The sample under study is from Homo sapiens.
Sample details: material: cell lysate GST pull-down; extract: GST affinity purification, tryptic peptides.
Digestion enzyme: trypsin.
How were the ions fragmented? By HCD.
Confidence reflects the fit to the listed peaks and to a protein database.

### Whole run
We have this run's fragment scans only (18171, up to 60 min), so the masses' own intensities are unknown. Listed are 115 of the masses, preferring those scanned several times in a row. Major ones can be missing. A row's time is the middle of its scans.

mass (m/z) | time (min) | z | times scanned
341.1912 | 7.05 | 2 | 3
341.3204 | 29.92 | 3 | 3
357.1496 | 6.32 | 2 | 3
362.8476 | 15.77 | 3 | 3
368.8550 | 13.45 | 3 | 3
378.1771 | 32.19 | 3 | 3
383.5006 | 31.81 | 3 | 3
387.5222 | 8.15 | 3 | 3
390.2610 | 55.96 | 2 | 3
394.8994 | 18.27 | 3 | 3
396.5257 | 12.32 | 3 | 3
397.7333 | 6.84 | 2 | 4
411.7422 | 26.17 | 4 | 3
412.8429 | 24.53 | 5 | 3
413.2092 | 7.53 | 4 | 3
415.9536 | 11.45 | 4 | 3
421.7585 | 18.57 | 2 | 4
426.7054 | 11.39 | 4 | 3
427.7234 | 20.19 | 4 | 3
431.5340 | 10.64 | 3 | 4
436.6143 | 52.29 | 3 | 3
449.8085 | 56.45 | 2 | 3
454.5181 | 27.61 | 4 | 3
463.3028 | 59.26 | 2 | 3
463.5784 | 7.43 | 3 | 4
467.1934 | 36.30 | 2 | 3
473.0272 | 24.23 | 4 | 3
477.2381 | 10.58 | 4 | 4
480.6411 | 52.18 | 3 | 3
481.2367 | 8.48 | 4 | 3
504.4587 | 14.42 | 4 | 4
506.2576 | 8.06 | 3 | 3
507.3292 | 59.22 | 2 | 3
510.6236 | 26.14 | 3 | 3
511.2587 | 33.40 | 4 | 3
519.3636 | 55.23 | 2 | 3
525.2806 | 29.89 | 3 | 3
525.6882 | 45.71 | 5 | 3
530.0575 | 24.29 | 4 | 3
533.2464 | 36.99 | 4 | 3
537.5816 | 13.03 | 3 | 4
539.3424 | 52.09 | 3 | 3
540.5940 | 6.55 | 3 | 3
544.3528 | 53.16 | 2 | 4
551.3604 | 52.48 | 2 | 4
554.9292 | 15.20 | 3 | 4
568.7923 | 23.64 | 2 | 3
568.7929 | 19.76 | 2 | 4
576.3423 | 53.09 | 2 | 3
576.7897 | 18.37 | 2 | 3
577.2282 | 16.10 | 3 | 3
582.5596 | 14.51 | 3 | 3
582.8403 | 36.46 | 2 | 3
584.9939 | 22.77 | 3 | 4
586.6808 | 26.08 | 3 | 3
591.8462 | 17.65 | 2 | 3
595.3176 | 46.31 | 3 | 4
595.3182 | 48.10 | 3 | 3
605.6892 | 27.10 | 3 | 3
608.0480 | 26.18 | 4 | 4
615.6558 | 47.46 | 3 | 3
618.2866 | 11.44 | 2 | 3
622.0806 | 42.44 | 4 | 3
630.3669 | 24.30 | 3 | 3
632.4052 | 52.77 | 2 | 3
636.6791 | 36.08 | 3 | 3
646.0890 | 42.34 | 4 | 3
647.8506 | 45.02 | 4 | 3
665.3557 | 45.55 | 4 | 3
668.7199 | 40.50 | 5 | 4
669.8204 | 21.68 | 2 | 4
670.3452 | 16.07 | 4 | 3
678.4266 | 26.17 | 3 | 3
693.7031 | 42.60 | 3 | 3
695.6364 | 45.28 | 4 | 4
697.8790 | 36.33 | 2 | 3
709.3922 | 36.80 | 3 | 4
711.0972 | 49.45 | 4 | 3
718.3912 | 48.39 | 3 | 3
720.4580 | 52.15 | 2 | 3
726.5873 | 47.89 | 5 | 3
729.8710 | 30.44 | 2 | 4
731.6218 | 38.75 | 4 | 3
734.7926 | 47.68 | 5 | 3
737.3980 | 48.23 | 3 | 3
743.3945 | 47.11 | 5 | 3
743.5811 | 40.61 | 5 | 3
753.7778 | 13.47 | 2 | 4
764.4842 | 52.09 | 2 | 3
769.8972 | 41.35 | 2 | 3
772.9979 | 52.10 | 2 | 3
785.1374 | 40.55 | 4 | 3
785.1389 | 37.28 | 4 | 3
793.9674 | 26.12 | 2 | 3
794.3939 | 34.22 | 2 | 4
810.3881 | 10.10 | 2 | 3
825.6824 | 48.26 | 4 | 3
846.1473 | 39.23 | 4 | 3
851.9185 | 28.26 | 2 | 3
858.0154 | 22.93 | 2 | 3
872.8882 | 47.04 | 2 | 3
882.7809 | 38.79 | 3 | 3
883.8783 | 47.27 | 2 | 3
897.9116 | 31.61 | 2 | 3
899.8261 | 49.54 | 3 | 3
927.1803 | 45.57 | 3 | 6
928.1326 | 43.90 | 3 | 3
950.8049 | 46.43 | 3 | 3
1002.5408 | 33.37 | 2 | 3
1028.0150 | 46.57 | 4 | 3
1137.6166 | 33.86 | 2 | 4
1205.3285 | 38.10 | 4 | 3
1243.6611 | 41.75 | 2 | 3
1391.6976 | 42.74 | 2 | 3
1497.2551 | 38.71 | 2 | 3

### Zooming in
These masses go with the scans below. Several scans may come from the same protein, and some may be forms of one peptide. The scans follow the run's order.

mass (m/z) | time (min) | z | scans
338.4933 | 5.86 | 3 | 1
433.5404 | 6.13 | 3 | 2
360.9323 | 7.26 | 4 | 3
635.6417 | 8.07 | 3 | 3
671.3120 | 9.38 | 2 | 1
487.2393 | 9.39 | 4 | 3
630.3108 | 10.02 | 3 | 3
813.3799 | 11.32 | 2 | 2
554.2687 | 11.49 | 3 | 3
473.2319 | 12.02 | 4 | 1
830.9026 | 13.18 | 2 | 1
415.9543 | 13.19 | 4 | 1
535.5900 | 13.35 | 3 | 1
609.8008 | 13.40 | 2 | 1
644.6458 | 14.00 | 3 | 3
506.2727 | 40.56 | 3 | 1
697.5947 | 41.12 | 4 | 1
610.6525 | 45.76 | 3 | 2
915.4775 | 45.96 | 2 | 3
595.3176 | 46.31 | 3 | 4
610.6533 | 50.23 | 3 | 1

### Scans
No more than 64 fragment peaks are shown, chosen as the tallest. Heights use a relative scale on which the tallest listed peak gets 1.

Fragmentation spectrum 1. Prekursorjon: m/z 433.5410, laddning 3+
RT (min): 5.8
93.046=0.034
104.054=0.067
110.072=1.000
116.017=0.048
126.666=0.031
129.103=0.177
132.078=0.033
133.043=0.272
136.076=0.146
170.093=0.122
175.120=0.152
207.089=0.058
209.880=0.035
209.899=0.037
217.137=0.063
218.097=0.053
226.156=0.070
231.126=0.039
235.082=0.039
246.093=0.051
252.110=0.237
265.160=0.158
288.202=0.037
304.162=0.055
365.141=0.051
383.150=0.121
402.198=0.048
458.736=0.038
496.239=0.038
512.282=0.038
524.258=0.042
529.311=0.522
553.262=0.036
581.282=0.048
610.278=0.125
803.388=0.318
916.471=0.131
Peptide call: HNMLGGC[+57.0215]PKER (99%)
Explained peaks:
104.054 M immonium
110.072 H immonium
133.043 C(cam) immonium
175.120 y1+
218.097 internal-NM-CO
226.156 internal-PK
235.082 b2-NH3+
246.093 internal-NM
252.110 b2+
265.160 y4++
304.162 y2+
365.141 b3-H2O+
383.150 b3+
402.198 y7++
458.736 y8++
496.239 b4+
512.282 y4-NH3+
524.258 y9++
529.311 y4+
553.262 b5+
581.282 y10++
610.278 b6+
803.388 y7+
916.471 y8+

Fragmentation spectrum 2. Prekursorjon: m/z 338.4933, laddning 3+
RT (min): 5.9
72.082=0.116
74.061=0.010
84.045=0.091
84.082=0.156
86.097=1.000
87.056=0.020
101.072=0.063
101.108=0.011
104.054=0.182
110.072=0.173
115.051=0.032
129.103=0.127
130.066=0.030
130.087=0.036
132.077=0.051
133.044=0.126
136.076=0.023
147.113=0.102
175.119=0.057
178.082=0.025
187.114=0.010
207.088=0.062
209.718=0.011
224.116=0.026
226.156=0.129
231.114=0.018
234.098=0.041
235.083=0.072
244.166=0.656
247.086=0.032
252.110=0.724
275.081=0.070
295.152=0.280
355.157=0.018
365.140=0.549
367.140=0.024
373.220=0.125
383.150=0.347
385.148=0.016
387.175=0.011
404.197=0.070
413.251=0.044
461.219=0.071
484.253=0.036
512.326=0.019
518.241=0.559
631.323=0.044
Compared with scan 1, this peptide measures about 285.14 Da lighter. The peaks in common include that scan's b2+ and b3+. Shifted by that mass: that scan's y4+ to 244.166 (y2+ here), y7+ to 518.241 (y5+ here), y8+ to 631.323 (y6+ here).
Peptide call: HNMLGGC[+57.0215]PK (99%)
Explained peaks:
74.061 y1++
84.082 K-NH3 immonium
86.097 L/I immonium
87.056 N immonium
101.108 K immonium
104.054 M immonium
110.072 H immonium
115.051 internal-GG
129.103 y1-H2O+
130.087 y1-NH3+
133.044 C(cam) immonium
147.113 y1+
224.116 a2+
226.156 y2-H2O+
231.114 y4++
234.098 b2-H2O+
235.083 b2-NH3+
244.166 y2+
252.110 b2+
275.081 internal-GGC[+57.0215]
355.157 a3+
365.140 b3-H2O+
383.150 b3+
387.175 y3-NH3+
404.197 y3+
461.219 y4+
518.241 y5+
631.323 y6+

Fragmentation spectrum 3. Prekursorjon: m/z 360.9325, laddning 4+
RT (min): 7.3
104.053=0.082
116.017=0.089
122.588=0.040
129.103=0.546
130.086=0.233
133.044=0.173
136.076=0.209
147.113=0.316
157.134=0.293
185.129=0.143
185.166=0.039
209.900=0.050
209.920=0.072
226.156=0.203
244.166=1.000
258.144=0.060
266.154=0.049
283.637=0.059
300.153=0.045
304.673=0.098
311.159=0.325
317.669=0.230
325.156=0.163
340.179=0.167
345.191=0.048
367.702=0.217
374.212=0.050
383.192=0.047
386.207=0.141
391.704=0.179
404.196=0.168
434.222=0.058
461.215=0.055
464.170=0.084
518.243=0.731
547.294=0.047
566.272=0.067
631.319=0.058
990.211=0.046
Against scan 2, this peptide measures about 427.24 Da heavier. Recurring here: that scan's y1+, y2+, y3+, y4+, y5+ and y6+.
Peptide call: IADKHNMLGGC[+57.0215]PK (99%)
Explained peaks:
104.053 M immonium
122.588 y2++
129.103 y1-H2O+
130.086 y1-NH3+
133.044 C(cam) immonium
147.113 y1+
157.134 a2+
185.129 b2+
226.156 y2-H2O+
244.166 y2+
300.153 b3+
340.179 b6++
404.196 y3+
461.215 y4+
518.243 y5+
547.294 b5-H2O+
631.319 y6+

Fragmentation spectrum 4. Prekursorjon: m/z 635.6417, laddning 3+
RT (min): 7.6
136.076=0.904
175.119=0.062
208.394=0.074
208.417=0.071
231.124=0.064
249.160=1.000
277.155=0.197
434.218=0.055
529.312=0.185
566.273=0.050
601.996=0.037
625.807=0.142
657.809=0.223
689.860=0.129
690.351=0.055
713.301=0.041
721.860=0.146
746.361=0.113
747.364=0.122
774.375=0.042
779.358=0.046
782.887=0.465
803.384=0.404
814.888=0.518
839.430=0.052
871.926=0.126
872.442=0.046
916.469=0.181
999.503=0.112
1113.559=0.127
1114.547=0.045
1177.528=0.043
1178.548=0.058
Against scan 1, this peptide measures about 606.30 Da heavier. The peaks in common include scan 1's y1+, y4+, y7+ and y8+.
Peptide call: YIADKHNM[+15.9949]LGGC[+57.0215]PKER (98%)
Explained peaks:
136.076 Y immonium
175.119 y1+
249.160 a2+
277.155 b2+
529.312 y4+
625.807 y11-CH4SO++
657.809 y11++
689.860 y12-CH4SO++
721.860 y12++
746.361 y6+
747.364 y13-CH4SO++
779.358 y13++
782.887 y14-CH4SO++
803.384 y7+
814.888 y14++
916.469 y8+
999.503 y9-CH4SO+

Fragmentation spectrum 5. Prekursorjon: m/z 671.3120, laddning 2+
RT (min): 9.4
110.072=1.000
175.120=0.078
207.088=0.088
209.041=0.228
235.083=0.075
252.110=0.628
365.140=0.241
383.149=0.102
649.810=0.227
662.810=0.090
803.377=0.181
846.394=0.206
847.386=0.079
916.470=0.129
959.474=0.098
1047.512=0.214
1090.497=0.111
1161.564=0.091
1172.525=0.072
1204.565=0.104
Compared with scan 1, this peptide measures about 43.01 Da heavier. Recurring here: scan 1's b2+, b3+ and y1+. Moved by the same mass: scan 1's y7+ to 846.394, y8+ to 959.474.
Peptide call: HNMLGGC[+57.0215]PK[+43.0058]ER (80%); else anything else (20%)
Explained peaks:
110.072 H immonium
175.120 y1+
235.083 b2-NH3+
252.110 b2+
365.140 b3-H2O+
383.149 b3+
662.810 p-NH3++
846.394 y7+
959.474 y8+
1090.497 y9+
1204.565 y10+

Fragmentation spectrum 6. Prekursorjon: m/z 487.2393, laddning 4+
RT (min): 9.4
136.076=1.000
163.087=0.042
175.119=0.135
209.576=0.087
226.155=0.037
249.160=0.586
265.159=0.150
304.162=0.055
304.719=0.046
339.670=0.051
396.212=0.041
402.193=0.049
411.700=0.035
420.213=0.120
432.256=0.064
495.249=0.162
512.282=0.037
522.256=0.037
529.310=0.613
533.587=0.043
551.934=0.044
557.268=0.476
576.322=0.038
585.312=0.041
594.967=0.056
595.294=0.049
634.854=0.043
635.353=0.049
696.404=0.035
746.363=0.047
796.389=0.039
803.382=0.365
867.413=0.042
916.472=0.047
Against scan 4, the neutral mass is about 41.02 Da heavier. Recurring here: that scan's y1+, y4+, y6+, y7+ and y8+.
Peptide call: [+57.0215]-YIADKHNMLGGC[+57.0215]PKER (65%); else anything else (35%)
Explained peaks:
136.076 Y immonium
175.119 y1+
226.155 internal-PK
265.159 y4++
304.162 y2+
402.193 y7++
432.256 y3+
512.282 y4-NH3+
529.310 y4+
746.363 y6+
803.382 y7+
916.472 y8+

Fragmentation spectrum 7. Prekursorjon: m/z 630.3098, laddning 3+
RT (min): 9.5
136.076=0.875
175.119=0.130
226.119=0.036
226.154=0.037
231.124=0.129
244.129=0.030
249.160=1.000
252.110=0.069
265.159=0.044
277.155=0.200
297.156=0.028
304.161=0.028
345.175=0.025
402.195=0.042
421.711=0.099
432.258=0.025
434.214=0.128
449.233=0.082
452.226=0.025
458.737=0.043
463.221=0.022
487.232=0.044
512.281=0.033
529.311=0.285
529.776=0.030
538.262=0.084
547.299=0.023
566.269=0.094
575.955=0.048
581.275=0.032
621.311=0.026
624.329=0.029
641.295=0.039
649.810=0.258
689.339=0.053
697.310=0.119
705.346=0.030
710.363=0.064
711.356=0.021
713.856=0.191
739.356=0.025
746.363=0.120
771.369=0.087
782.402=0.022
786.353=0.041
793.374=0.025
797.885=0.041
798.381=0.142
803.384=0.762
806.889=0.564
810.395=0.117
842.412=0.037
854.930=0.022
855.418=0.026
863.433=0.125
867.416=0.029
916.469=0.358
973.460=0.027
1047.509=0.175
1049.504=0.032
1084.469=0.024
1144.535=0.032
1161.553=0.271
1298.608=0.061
Against scan 4, the neutral mass is about 16.00 Da lighter. Recurring here: that scan's b2+, y1+, y4+, y6+, y7+ and y8+. Shifted by that mass, divided by the ion's charge: that scan's y11++ to 649.810, y12++ to 713.856, y13++ to 771.369, y14++ to 806.889.
Peptide call: YIADKHNMLGGC[+57.0215]PKER (99%)
Explained peaks:
136.076 Y immonium
175.119 y1+
226.154 internal-PK
244.129 internal-DK
249.160 a2+
252.110 internal-HN
265.159 y4++
277.155 b2+
304.161 y2+
345.175 y5++
402.195 y7++
421.711 b7++
432.258 y3+
452.226 internal-ADKH
458.737 y8++
463.221 b4+
487.232 b8++
512.281 y4-NH3+
529.311 y4+
538.262 y14+++
575.955 y15+++
581.275 y10++
641.295 y11-NH3++
649.810 y11++
689.339 y5+
705.346 y12-NH3++
710.363 b6-H2O+
713.856 y12++
746.363 y6+
771.369 y13++
786.353 y7-NH3+
797.885 y14-H2O++
798.381 y14-NH3++
803.384 y7+
806.889 y14++
842.412 b7+
863.433 y15++
916.469 y8+
973.460 b8+
1047.509 y9+
1144.535 y10-NH3+
1161.553 y10+
1298.608 y11+

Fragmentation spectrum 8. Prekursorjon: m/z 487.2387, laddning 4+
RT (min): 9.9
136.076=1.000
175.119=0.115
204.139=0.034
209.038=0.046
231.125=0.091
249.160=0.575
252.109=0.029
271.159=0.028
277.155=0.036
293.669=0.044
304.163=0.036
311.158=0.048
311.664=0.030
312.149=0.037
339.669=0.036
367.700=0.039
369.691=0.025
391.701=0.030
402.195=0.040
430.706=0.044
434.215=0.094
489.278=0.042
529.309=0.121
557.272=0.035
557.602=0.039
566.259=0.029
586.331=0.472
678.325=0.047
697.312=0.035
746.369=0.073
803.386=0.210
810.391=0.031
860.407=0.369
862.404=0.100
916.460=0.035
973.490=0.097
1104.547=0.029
Relative to scan 7, the neutral mass is about 57.02 Da heavier. Shared peaks include scan 7's b2+, y1+ and y2+. Moved by the same mass, divided by the ion's charge: scan 7's y3+ to 489.278, y4+ to 586.331, y4++ to 293.669, y5+ to 746.369, y6+ to 803.386.
Peptide call: YIADKHNMLGGC[+57.0215]PK[+57.0215]ER (85%); else anything else (15%)
Explained peaks:
136.076 Y immonium
175.119 y1+
249.160 a2+
252.109 internal-HN
277.155 b2+
293.669 y4++
304.163 y2+
402.195 y6++
430.706 y7++
489.278 y3+
557.272 y14+++
557.602 y14+++ isotope
586.331 y4+
678.325 y11++
746.369 y5+
803.386 y6+
860.407 y7+
973.490 y8+
1104.547 y9+

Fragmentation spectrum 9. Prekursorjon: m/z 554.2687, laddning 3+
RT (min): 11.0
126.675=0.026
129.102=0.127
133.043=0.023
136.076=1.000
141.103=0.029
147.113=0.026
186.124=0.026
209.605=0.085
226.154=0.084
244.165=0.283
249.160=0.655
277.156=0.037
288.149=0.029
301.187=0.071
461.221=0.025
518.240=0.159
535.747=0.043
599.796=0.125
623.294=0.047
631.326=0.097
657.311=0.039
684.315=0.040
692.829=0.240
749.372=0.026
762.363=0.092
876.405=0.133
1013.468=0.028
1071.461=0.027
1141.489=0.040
Peptide call: YIADKH[+57.0215]NMLGGC[+57.0215]PK (40%); else YIADK[+57.0215]HNMLGGC[+57.0215]PK (35%); else anything else (25%)
Explained peaks for the leading candidate:
129.102 y1-H2O+
133.043 C(cam) immonium
136.076 Y immonium
147.113 y1+
226.154 y2-H2O+
244.165 y2+
249.160 a2+
277.156 b2+
461.221 y4+
518.240 y5+
535.747 y9++
599.796 y10++
631.326 y6+
657.311 y11++
684.315 y12-NH3++
692.829 y12++
749.372 y13++
762.363 y7+
876.405 y8+

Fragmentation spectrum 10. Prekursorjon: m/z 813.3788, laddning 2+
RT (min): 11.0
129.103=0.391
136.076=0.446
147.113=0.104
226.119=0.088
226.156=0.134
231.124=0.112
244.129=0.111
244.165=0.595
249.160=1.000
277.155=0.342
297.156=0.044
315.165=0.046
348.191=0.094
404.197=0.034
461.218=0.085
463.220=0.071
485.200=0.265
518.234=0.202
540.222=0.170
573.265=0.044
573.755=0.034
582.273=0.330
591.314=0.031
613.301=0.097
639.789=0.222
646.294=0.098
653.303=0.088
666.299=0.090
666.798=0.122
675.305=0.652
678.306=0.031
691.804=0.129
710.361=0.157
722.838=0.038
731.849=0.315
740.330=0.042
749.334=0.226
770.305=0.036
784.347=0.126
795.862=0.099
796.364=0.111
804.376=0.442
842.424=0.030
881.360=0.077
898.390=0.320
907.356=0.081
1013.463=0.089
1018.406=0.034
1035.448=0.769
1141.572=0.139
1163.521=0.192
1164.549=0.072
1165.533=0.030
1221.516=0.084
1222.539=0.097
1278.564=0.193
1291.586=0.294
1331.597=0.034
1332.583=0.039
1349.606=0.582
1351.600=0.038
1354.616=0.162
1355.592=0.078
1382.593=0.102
Peptide call: no reliable match

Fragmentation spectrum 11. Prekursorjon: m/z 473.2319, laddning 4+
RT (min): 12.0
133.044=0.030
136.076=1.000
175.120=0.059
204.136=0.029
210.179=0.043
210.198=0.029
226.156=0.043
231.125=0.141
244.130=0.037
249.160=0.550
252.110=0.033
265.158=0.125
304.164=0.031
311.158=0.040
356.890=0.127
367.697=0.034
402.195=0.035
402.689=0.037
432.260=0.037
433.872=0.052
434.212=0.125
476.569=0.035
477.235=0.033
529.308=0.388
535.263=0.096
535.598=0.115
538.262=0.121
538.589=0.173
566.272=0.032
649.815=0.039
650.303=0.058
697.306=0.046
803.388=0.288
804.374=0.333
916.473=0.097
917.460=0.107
Relative to scan 7, the neutral mass is about 0.99 Da heavier. Shared peaks include scan 7's y1+, y2+, y3+, y4+, y4++, y7+, y7++ and y8+. Moved by the same mass, divided by the ion's charge: scan 7's y11++ to 650.303, y14+++ to 538.589.
Peptide call: YIADKHN[+0.9840]MLGGC[+57.0215]PKER (80%); else anything else (20%)
Explained peaks:
133.044 C(cam) immonium
136.076 Y immonium
175.120 y1+
226.156 internal-PK
244.130 internal-DK
249.160 a2+
265.158 y4++
304.164 y2+
402.195 y7++
432.260 y3+
433.872 y11+++
476.569 y12+++
529.308 y4+
535.263 b9-H2O++
538.589 y14+++
650.303 y11++
803.388 y7+
916.473 y8+

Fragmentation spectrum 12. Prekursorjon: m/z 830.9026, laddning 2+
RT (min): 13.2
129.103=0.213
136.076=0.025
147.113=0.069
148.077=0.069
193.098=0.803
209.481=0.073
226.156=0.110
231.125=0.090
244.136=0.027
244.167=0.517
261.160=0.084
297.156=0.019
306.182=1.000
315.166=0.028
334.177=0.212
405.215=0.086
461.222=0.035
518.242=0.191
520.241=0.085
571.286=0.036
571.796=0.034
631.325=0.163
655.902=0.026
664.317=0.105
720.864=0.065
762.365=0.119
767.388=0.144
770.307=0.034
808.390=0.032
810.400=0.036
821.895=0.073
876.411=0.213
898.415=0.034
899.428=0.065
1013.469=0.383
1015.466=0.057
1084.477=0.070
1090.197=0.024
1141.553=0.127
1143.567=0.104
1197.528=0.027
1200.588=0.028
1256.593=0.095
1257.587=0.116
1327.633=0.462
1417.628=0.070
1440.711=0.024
Against scan 3, this peptide measures about 220.09 Da heavier. Recurring here: scan 3's y1+, y2+, y4+, y5+ and y6+. Moved by the same mass: scan 3's b2+ to 405.215 (b3+ here), b3+ to 520.241 (b4+ here).
Peptide call: [+57.0215]-YIADKHNMLGGC[+57.0215]PK (85%); else anything else (15%)
Explained peaks:
129.103 y1-H2O+
136.076 Y immonium
147.113 y1+
193.098 a1+
226.156 y2-H2O+
244.167 y2+
306.182 a2+
315.166 internal-ADK
334.177 b2+
405.215 b3+
461.222 y4+
518.242 y5+
520.241 b4+
571.286 y10++
631.325 y6+
664.317 y12++
720.864 y13++
762.365 y7+
767.388 b6-H2O+
821.895 p-H2O++
876.411 y8+
1013.469 y9+
1143.567 b9+
1200.588 b10+
1256.593 y11+
1257.587 y11+ isotope
1327.633 y12+
1417.628 b12+
1440.711 y13+

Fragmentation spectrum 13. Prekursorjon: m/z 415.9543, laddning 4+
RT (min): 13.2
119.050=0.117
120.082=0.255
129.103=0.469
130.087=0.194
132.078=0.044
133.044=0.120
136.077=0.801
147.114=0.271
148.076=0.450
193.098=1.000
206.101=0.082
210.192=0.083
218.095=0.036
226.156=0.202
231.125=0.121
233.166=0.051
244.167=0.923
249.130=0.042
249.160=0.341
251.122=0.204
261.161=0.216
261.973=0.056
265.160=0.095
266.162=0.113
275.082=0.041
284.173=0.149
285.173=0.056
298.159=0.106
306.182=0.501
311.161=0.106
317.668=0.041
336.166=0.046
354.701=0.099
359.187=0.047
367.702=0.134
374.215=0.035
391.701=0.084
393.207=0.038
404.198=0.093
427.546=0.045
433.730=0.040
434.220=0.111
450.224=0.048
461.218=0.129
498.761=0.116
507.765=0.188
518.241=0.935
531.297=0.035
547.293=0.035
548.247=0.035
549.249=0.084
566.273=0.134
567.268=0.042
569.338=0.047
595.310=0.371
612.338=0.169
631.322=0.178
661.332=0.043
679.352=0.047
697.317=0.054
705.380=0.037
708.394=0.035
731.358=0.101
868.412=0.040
The same neutral mass as scan 12, in a different charge state and at about the same time. The peaks in common include that scan's y1+, y2+, y4+, y5+ and y6+.
Peptide call: [+57.0215]-YIADKHNMLGGC[+57.0215]PK (60%); else anything else (40%)
Explained peaks:
129.103 y1-H2O+
130.087 y1-NH3+
133.044 C(cam) immonium
136.077 Y immonium
147.114 y1+
193.098 a1+
226.156 y2-H2O+
244.167 y2+
266.162 internal-KH
275.082 internal-GGC[+57.0215]
306.182 a2+
393.207 b6++
404.198 y3+
450.224 b7++
461.218 y4+
518.241 y5+
631.322 y6+

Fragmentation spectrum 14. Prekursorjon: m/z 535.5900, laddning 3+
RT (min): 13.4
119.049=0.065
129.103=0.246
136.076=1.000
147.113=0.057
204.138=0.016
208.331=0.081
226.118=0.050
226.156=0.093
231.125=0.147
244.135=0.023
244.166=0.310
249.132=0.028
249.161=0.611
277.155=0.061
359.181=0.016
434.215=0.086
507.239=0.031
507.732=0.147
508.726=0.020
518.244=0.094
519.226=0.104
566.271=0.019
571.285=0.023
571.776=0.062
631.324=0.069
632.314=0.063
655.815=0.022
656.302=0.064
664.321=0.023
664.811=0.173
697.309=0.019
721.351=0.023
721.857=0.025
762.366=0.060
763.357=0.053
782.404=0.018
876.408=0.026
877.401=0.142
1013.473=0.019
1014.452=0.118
Compared with scan 12, this peptide measures about 56.04 Da lighter. The peaks in common include that scan's y1+, y2+, y5+, y6+ and y7+.
Peptide call: YIADKHN[+0.9840]MLGGC[+57.0215]PK (90%)
Explained peaks:
129.103 y1-H2O+
136.076 Y immonium
147.113 y1+
226.156 y2-H2O+
244.166 y2+
249.161 a2+
277.155 b2+
507.732 y9++
518.244 y5+
571.776 y10++
631.324 y6+
656.302 y12-NH3++
664.811 y12++
721.351 y13++
721.857 y13++ isotope
762.366 y7+
877.401 y8+
1014.452 y9+

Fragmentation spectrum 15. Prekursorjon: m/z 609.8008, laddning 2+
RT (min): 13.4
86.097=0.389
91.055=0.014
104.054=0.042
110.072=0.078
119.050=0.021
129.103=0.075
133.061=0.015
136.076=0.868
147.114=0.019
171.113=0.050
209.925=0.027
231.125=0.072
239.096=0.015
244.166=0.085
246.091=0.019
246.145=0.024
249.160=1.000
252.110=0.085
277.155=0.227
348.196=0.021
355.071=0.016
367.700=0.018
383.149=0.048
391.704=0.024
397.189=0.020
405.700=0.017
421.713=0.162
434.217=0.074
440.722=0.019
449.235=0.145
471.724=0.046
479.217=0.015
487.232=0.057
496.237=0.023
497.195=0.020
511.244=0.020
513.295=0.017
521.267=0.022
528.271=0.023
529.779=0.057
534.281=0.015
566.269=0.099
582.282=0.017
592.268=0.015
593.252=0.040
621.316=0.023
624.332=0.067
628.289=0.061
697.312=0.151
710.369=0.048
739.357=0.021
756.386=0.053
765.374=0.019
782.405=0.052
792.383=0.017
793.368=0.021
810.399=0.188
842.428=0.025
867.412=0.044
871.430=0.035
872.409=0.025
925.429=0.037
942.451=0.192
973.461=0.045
Relative to scan 7, this peptide measures about 670.32 Da lighter. Shared peaks include that scan's b2+, b7++, b8+ and b8++. Shifted by that mass, divided by the ion's charge: scan 7's y7+ to 133.061 (y2+ here), y8+ to 246.145 (y3+ here), y11+ to 628.289 (y6+ here), y14++ to 471.724 (y9++ here), y15++ to 528.271 (y10++ here).
Peptide call: YIADKHNMLGG (99%)
Explained peaks:
86.097 L/I immonium
104.054 M immonium
110.072 H immonium
133.061 y2+
136.076 Y immonium
171.113 internal-LG
246.091 internal-NM
246.145 y3+
249.160 a2+
252.110 internal-HN
277.155 b2+
348.196 b3+
383.149 internal-HNM
421.713 b7++
471.724 y9++
487.232 b8++
496.237 internal-HNML
511.244 internal-KHNM
528.271 y10++
628.289 y6+
710.369 b6-H2O+
739.357 y7-NH3+
756.386 y7+
925.429 y9-NH3+
942.451 y9+
973.461 b8+

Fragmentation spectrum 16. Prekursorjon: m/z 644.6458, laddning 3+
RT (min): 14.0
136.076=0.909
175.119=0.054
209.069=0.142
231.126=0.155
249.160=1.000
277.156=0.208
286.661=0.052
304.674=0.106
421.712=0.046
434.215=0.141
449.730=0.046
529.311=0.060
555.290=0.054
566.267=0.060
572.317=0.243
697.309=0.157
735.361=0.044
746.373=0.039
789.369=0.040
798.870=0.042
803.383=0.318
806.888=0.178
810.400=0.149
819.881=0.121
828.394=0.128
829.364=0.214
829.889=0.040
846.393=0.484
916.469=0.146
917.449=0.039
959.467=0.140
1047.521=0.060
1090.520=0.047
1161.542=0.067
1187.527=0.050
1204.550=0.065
Against scan 8, this peptide measures about 14.01 Da lighter. Recurring here: scan 8's b2+ and y1+. Shifted by that mass, divided by the ion's charge: scan 8's y4+ to 572.317, y4++ to 286.661, y6+ to 789.369, y7+ to 846.393, y8+ to 959.467.
Peptide call: YIADKHNMLGGC[+57.0215]PK[+43.0058]ER (85%); else anything else (15%)
Explained peaks:
136.076 Y immonium
175.119 y1+
249.160 a2+
277.156 b2+
286.661 y4++
421.712 b7++
555.290 y4-NH3+
572.317 y4+
735.361 y12++
789.369 y6+
819.881 y14-NH3++
828.394 y14++
829.364 y7-NH3+
846.393 y7+
959.467 y8+
1090.520 y9+
1187.527 y10-NH3+
1204.550 y10+

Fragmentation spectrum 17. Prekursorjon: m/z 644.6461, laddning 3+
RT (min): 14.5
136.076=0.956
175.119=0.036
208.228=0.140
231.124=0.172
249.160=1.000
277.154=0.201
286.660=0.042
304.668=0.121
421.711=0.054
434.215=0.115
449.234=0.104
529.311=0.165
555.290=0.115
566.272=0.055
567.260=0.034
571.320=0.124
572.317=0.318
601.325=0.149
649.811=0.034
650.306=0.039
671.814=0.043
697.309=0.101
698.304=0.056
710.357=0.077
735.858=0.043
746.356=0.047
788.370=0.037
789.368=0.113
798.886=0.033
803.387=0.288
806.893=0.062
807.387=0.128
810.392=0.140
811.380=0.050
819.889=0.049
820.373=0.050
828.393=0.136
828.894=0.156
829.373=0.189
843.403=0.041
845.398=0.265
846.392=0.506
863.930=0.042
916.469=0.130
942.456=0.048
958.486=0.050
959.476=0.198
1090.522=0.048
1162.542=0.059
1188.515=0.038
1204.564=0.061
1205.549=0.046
Same precursor as scan 16. Recurring here: that scan's y4+, y4++, y6+, y7+, y8+, y9+, y10+ and y14++.
Peptide call: YIADKHNMLGGC[+57.0215]PK[+43.0058]ER (90%)
Explained peaks:
136.076 Y immonium
175.119 y1+
249.160 a2+
277.154 b2+
286.660 y4++
421.711 b7++
555.290 y4-NH3+
572.317 y4+
671.814 b12-H2O++
710.357 b6-H2O+
789.368 y6+
819.889 y14-NH3++
828.393 y14++
828.894 y14++ isotope
829.373 y7-NH3+
846.392 y7+
942.456 y8-NH3+
959.476 y8+
1090.522 y9+
1204.564 y10+

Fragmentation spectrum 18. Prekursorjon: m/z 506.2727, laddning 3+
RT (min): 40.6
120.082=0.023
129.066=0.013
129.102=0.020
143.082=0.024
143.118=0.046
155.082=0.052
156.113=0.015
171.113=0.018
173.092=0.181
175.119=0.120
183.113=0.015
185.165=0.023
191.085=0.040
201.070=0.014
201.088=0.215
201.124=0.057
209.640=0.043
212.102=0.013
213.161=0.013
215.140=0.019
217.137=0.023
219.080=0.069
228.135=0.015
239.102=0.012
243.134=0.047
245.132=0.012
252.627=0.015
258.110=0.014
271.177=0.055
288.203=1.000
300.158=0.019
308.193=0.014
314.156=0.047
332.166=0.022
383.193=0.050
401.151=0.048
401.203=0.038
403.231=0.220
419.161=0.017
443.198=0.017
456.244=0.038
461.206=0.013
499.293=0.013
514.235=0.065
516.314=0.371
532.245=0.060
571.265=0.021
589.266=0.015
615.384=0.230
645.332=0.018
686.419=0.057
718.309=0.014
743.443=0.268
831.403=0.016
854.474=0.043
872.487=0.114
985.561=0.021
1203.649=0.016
Peptide call: AEISMLEGAVLDIR (99%)
Explained peaks:
129.066 internal-GA
143.118 internal-AV-CO
171.113 internal-AV
173.092 a2+
175.119 y1+
183.113 internal-IS-H2O
185.165 internal-VL-CO
191.085 internal-SM-CO
201.070 internal-SM-H2O
201.088 b2+
201.124 internal-IS
213.161 internal-VL
215.140 internal-EI-CO
217.137 internal-ML-CO
219.080 internal-SM
228.135 internal-GAV
243.134 internal-EI
245.132 internal-ML
258.110 internal-EGA
271.177 y2-NH3+
288.203 y2+
300.158 internal-LEG
308.193 y5++
314.156 internal-ISM-H2O
332.166 internal-ISM
383.193 b4-H2O+
401.203 b4+
403.231 y3+
461.206 internal-EISM
499.293 y4-NH3+
514.235 b5-H2O+
516.314 y4+
532.245 b5+
615.384 y5+
645.332 b6+
686.419 y6+
743.443 y7+
831.403 b8+
854.474 y8-H2O+
872.487 y8+
985.561 y9+
1203.649 y11+

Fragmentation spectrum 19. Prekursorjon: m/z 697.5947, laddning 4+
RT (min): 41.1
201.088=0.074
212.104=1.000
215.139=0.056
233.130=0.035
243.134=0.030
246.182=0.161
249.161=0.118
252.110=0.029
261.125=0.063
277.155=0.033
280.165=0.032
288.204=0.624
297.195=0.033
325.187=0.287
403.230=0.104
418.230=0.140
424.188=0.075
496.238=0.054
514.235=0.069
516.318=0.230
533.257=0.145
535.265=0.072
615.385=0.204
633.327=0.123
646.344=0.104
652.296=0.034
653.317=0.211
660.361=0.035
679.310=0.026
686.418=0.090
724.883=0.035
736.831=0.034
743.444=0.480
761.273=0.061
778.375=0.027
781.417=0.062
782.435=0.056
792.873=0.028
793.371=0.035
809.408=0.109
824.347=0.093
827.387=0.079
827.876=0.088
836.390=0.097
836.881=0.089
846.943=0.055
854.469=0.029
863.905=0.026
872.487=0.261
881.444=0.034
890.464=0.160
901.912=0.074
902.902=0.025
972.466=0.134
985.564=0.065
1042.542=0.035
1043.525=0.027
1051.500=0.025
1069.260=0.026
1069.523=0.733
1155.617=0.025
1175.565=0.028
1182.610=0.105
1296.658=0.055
Compared with scan 18, the neutral mass is about 1270.55 Da heavier. Shared peaks include that scan's y2+, y3+, y4+, y5+, y6+, y7+, y8+ and y9+.
Peptide call: HNMLGGC[+47.9847]PKERAEISMLEGAVLDIR (85%); else anything else (15%)
Explained peaks:
252.110 b2+
288.204 y2+
403.230 y3+
496.238 b4+
516.318 y4+
615.385 y5+
686.418 y6+
743.444 y7+
761.273 b7+
792.873 b14++
793.371 b14++ isotope
827.387 b15-H2O++
827.876 b15-NH3++
836.390 b15++
854.469 y8-H2O+
872.487 y8+
901.912 b16++
985.564 y9+

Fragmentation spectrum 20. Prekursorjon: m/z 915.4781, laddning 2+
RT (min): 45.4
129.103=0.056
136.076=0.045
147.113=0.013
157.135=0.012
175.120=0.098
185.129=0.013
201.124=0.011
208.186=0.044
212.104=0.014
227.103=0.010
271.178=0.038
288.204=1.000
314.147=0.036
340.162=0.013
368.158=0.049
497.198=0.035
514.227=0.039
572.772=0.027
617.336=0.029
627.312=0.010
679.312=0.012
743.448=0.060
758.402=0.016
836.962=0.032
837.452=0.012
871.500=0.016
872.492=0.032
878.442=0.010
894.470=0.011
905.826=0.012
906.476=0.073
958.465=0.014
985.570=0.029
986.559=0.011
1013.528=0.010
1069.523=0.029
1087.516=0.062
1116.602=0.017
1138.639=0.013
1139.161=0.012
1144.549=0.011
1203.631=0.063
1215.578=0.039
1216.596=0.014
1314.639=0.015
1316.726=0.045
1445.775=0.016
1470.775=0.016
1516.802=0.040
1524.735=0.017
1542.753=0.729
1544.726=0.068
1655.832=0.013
Relative to scan 18, the neutral mass is about 313.15 Da heavier. The peaks in common include scan 18's y1+, y2+, y7+, y8+, y9+ and y11+. Moved by the same mass: that scan's b2+ to 514.227 (b4+ here), b6+ to 958.465 (b8+ here), b8+ to 1144.549 (b10+ here).
Peptide call: [+27.9949]-ERAEISMLEGAVLDIR (80%); else anything else (20%)
Explained peaks:
175.120 y1+
201.124 internal-IS
271.178 y2-NH3+
288.204 y2+
314.147 b2+
368.158 b3-NH3+
497.198 b4-NH3+
514.227 b4+
572.772 b10++
627.312 b5+
743.448 y7+
836.962 y15++
872.492 y8+
906.476 p-H2O++
958.465 b8+
985.570 y9+
1087.516 b9+
1116.602 y10+
1144.549 b10+
1203.631 y11+
1215.578 b11+
1314.639 b12+
1316.726 y12+
1445.775 y13+
1516.802 y14+
1524.735 b14-H2O+
1542.753 b14+
1655.832 b15+

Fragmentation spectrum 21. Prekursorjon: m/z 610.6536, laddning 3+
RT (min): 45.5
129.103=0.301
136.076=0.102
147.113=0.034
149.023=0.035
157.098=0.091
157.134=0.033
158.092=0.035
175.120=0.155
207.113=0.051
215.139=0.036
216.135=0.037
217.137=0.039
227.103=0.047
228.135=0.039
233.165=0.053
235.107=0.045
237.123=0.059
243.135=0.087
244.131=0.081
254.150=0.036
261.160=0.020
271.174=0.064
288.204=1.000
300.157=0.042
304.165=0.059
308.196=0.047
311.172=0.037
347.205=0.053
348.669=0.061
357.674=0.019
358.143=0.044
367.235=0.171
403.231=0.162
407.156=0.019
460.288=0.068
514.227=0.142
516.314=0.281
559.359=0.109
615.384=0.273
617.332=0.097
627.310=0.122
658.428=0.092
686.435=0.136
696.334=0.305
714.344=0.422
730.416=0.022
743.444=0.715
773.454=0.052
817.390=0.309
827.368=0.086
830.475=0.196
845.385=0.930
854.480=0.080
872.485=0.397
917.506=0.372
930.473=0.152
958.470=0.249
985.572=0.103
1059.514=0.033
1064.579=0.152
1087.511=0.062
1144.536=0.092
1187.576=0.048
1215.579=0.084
Against scan 18, this peptide measures about 313.14 Da heavier. The peaks in common include scan 18's y2+, y3+, y4+, y5+, y5++, y7+, y8+ and y9+. Moved by the same mass: that scan's b2+ to 514.227 (b4+ here), b4+ to 714.344 (b6+ here), b5+ to 845.385 (b7+ here), b6+ to 958.470 (b8+ here), b8+ to 1144.536 (b10+ here).
Peptide call: [+27.9949]-ERAEISMLEGAVLDIR (55%); else anything else (45%)
Explained peaks:
158.092 y1-NH3+
175.120 y1+
215.139 internal-EI-CO
228.135 internal-GAV
243.135 internal-EI
271.174 y2-NH3+
288.204 y2+
300.157 internal-LEG
308.196 y5++
348.669 b6-H2O++
357.674 b6++
403.231 y3+
514.227 b4+
516.314 y4+
615.384 y5+
627.310 b5+
696.334 b6-H2O+
714.344 b6+
743.444 y7+
817.390 a7+
827.368 b7-H2O+
845.385 b7+
854.480 y8-H2O+
872.485 y8+
930.473 a8+
958.470 b8+
985.572 y9+
1059.514 a9+
1087.511 b9+
1144.536 b10+
1187.576 a11+
1215.579 b11+

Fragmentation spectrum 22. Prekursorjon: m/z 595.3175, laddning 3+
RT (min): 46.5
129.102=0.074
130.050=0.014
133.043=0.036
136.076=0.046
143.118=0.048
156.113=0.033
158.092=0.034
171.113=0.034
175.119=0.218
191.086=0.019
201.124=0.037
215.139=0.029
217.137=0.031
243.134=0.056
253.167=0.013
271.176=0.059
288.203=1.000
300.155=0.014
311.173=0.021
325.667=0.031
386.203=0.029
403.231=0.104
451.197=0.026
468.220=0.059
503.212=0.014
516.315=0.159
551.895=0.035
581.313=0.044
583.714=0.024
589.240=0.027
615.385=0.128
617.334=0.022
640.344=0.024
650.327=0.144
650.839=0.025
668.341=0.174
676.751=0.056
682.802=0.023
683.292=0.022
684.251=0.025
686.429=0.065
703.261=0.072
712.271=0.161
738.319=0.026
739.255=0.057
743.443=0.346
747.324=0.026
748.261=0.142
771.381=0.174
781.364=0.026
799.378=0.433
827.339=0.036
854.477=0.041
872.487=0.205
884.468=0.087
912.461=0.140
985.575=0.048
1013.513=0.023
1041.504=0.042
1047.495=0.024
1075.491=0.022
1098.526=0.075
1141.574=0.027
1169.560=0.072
Peptide call: ERAE[-18.0106]ISMLEGAVLDIR (40%); else E[-18.0106]RAEISMLEGAVLDIR (30%); else ERAEIS[-18.0106]MLEGAVLDIR (15%)
Explained peaks for the leading candidate:
143.118 internal-AV-CO
158.092 y1-NH3+
171.113 internal-AV
175.119 y1+
201.124 internal-IS
215.139 internal-LE-CO
243.134 internal-LE
271.176 y2-NH3+
288.203 y2+
300.155 internal-LEG
325.667 b6-H2O++
386.203 y3-NH3+
403.231 y3+
451.197 b4-NH3+
468.220 b4+
516.315 y4+
615.385 y5+
640.344 a6+
650.327 b6-H2O+
668.341 b6+
743.443 y7+
771.381 a7+
781.364 b7-H2O+
799.378 b7+
854.477 y8-H2O+
872.487 y8+
884.468 a8+
912.461 b8+
985.575 y9+
1013.513 a9+
1041.504 b9+
1098.526 b10+
1141.574 a11+
1169.560 b11+

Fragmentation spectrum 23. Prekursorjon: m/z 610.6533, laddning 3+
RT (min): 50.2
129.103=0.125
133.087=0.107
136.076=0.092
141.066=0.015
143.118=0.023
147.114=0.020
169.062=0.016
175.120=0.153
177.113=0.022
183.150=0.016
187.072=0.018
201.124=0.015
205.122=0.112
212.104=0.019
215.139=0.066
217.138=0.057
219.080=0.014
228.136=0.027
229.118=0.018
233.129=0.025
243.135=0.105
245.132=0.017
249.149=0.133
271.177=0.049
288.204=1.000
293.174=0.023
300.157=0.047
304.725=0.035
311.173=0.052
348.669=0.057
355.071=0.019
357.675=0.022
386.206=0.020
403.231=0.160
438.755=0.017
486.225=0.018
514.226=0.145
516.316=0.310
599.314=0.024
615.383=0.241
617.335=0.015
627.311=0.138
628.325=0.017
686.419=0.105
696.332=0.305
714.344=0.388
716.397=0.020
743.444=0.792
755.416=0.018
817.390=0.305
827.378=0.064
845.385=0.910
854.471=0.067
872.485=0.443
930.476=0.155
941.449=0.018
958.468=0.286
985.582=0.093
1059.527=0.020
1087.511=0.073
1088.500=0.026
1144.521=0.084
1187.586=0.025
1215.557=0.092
Compared with scan 18, this peptide measures about 313.14 Da heavier. Shared peaks include scan 18's y1+, y2+, y3+, y4+, y5+, y6+, y7+ and y8+. Shifted by that mass: that scan's b2+ to 514.226 (b4+ here), b4+ to 714.344 (b6+ here), b5+ to 845.385 (b7+ here), b6+ to 958.468 (b8+ here).
Peptide call: [+27.9949]-ERAEISMLEGAVLDIR (80%); else anything else (20%)
Explained peaks:
169.062 internal-EG-H2O
175.120 y1+
187.072 internal-EG
201.124 internal-IS
215.139 internal-EI-CO
217.138 internal-ML-CO
219.080 internal-SM
228.136 internal-GAV
229.118 internal-LD
243.135 internal-EI
245.132 internal-ML
271.177 y2-NH3+
288.204 y2+
300.157 internal-LEG
348.669 b6-H2O++
357.675 b6++
386.206 y3-NH3+
403.231 y3+
514.226 b4+
516.316 y4+
599.314 a5+
615.383 y5+
627.311 b5+
686.419 y6+
696.332 b6-H2O+
714.344 b6+
743.444 y7+
817.390 a7+
827.378 b7-H2O+
845.385 b7+
854.471 y8-H2O+
872.485 y8+
930.476 a8+
941.449 b8-NH3+
958.468 b8+
1087.511 b9+

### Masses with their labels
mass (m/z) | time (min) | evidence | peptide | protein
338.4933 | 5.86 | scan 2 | HNMLGGC[+57.0215]PK | Glutathione S-transferase class-mu 26 kDa isozyme (P08515)
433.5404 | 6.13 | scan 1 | HNMLGGC[+57.0215]PKER | Glutathione S-transferase class-mu 26 kDa isozyme (P08515)
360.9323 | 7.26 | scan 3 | IADKHNMLGGC[+57.0215]PK | Glutathione S-transferase class-mu 26 kDa isozyme (P08515)
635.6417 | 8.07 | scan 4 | YIADKHNM[+15.9949]LGGC[+57.0215]PKER | Glutathione S-transferase class-mu 26 kDa isozyme (P08515)
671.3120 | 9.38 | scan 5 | HNMLGGC[+57.0215]PK[+43.0058]ER (uncertain) | Glutathione S-transferase class-mu 26 kDa isozyme (P08515), if the peptide is right
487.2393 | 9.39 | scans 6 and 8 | YIADKHNMLGGC[+57.0215]PK[+57.0215]ER | Glutathione S-transferase class-mu 26 kDa isozyme (P08515)
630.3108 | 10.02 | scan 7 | YIADKHNMLGGC[+57.0215]PKER | Glutathione S-transferase class-mu 26 kDa isozyme (P08515)
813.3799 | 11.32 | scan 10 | unassigned | -
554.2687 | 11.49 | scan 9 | YIADKH[+57.0215]NMLGGC[+57.0215]PK (only a guess) | Glutathione S-transferase class-mu 26 kDa isozyme (P08515), if the peptide is right
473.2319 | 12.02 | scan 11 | YIADKHN[+0.9840]MLGGC[+57.0215]PKER (uncertain) | Glutathione S-transferase class-mu 26 kDa isozyme (P08515), if the peptide is right
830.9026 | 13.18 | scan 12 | [+57.0215]-YIADKHNMLGGC[+57.0215]PK | Glutathione S-transferase class-mu 26 kDa isozyme (P08515)
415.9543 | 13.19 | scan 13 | [+57.0215]-YIADKHNMLGGC[+57.0215]PK (uncertain) | Glutathione S-transferase class-mu 26 kDa isozyme (P08515), if the peptide is right
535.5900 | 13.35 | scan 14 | YIADKHN[+0.9840]MLGGC[+57.0215]PK | Glutathione S-transferase class-mu 26 kDa isozyme (P08515)
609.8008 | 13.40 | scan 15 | YIADKHNMLGG | Glutathione S-transferase class-mu 26 kDa isozyme (P08515)
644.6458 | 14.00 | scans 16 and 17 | YIADKHNMLGGC[+57.0215]PK[+43.0058]ER | Glutathione S-transferase class-mu 26 kDa isozyme (P08515)
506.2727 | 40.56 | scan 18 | AEISMLEGAVLDIR | Glutathione S-transferase class-mu 26 kDa isozyme (P08515)
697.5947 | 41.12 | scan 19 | HNMLGGC[+47.9847]PKERAEISMLEGAVLDIR | Glutathione S-transferase class-mu 26 kDa isozyme (P08515)
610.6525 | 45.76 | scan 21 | [+27.9949]-ERAEISMLEGAVLDIR (uncertain) | Glutathione S-transferase class-mu 26 kDa isozyme (P08515), if the peptide is right
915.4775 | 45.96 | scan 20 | [+27.9949]-ERAEISMLEGAVLDIR (uncertain) | Glutathione S-transferase class-mu 26 kDa isozyme (P08515), if the peptide is right
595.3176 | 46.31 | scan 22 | ERAE[-18.0106]ISMLEGAVLDIR (site uncertain) | Glutathione S-transferase class-mu 26 kDa isozyme (P08515)
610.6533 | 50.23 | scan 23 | [+27.9949]-ERAEISMLEGAVLDIR (uncertain) | Glutathione S-transferase class-mu 26 kDa isozyme (P08515), if the peptide is right

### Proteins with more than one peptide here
- Scans 1, 2, 3, 4, 7, 8, 12, 14, 15, 16, 17, 18, 19 and 22: 9 peptides of Glutathione S-transferase class-mu 26 kDa isozyme (P08515, Schistosoma japonicum). These scans cover residues 74-103 of its 218 residues. Scans 5, 6, 9, 11, 13, 20, 21 and 23 may belong here too.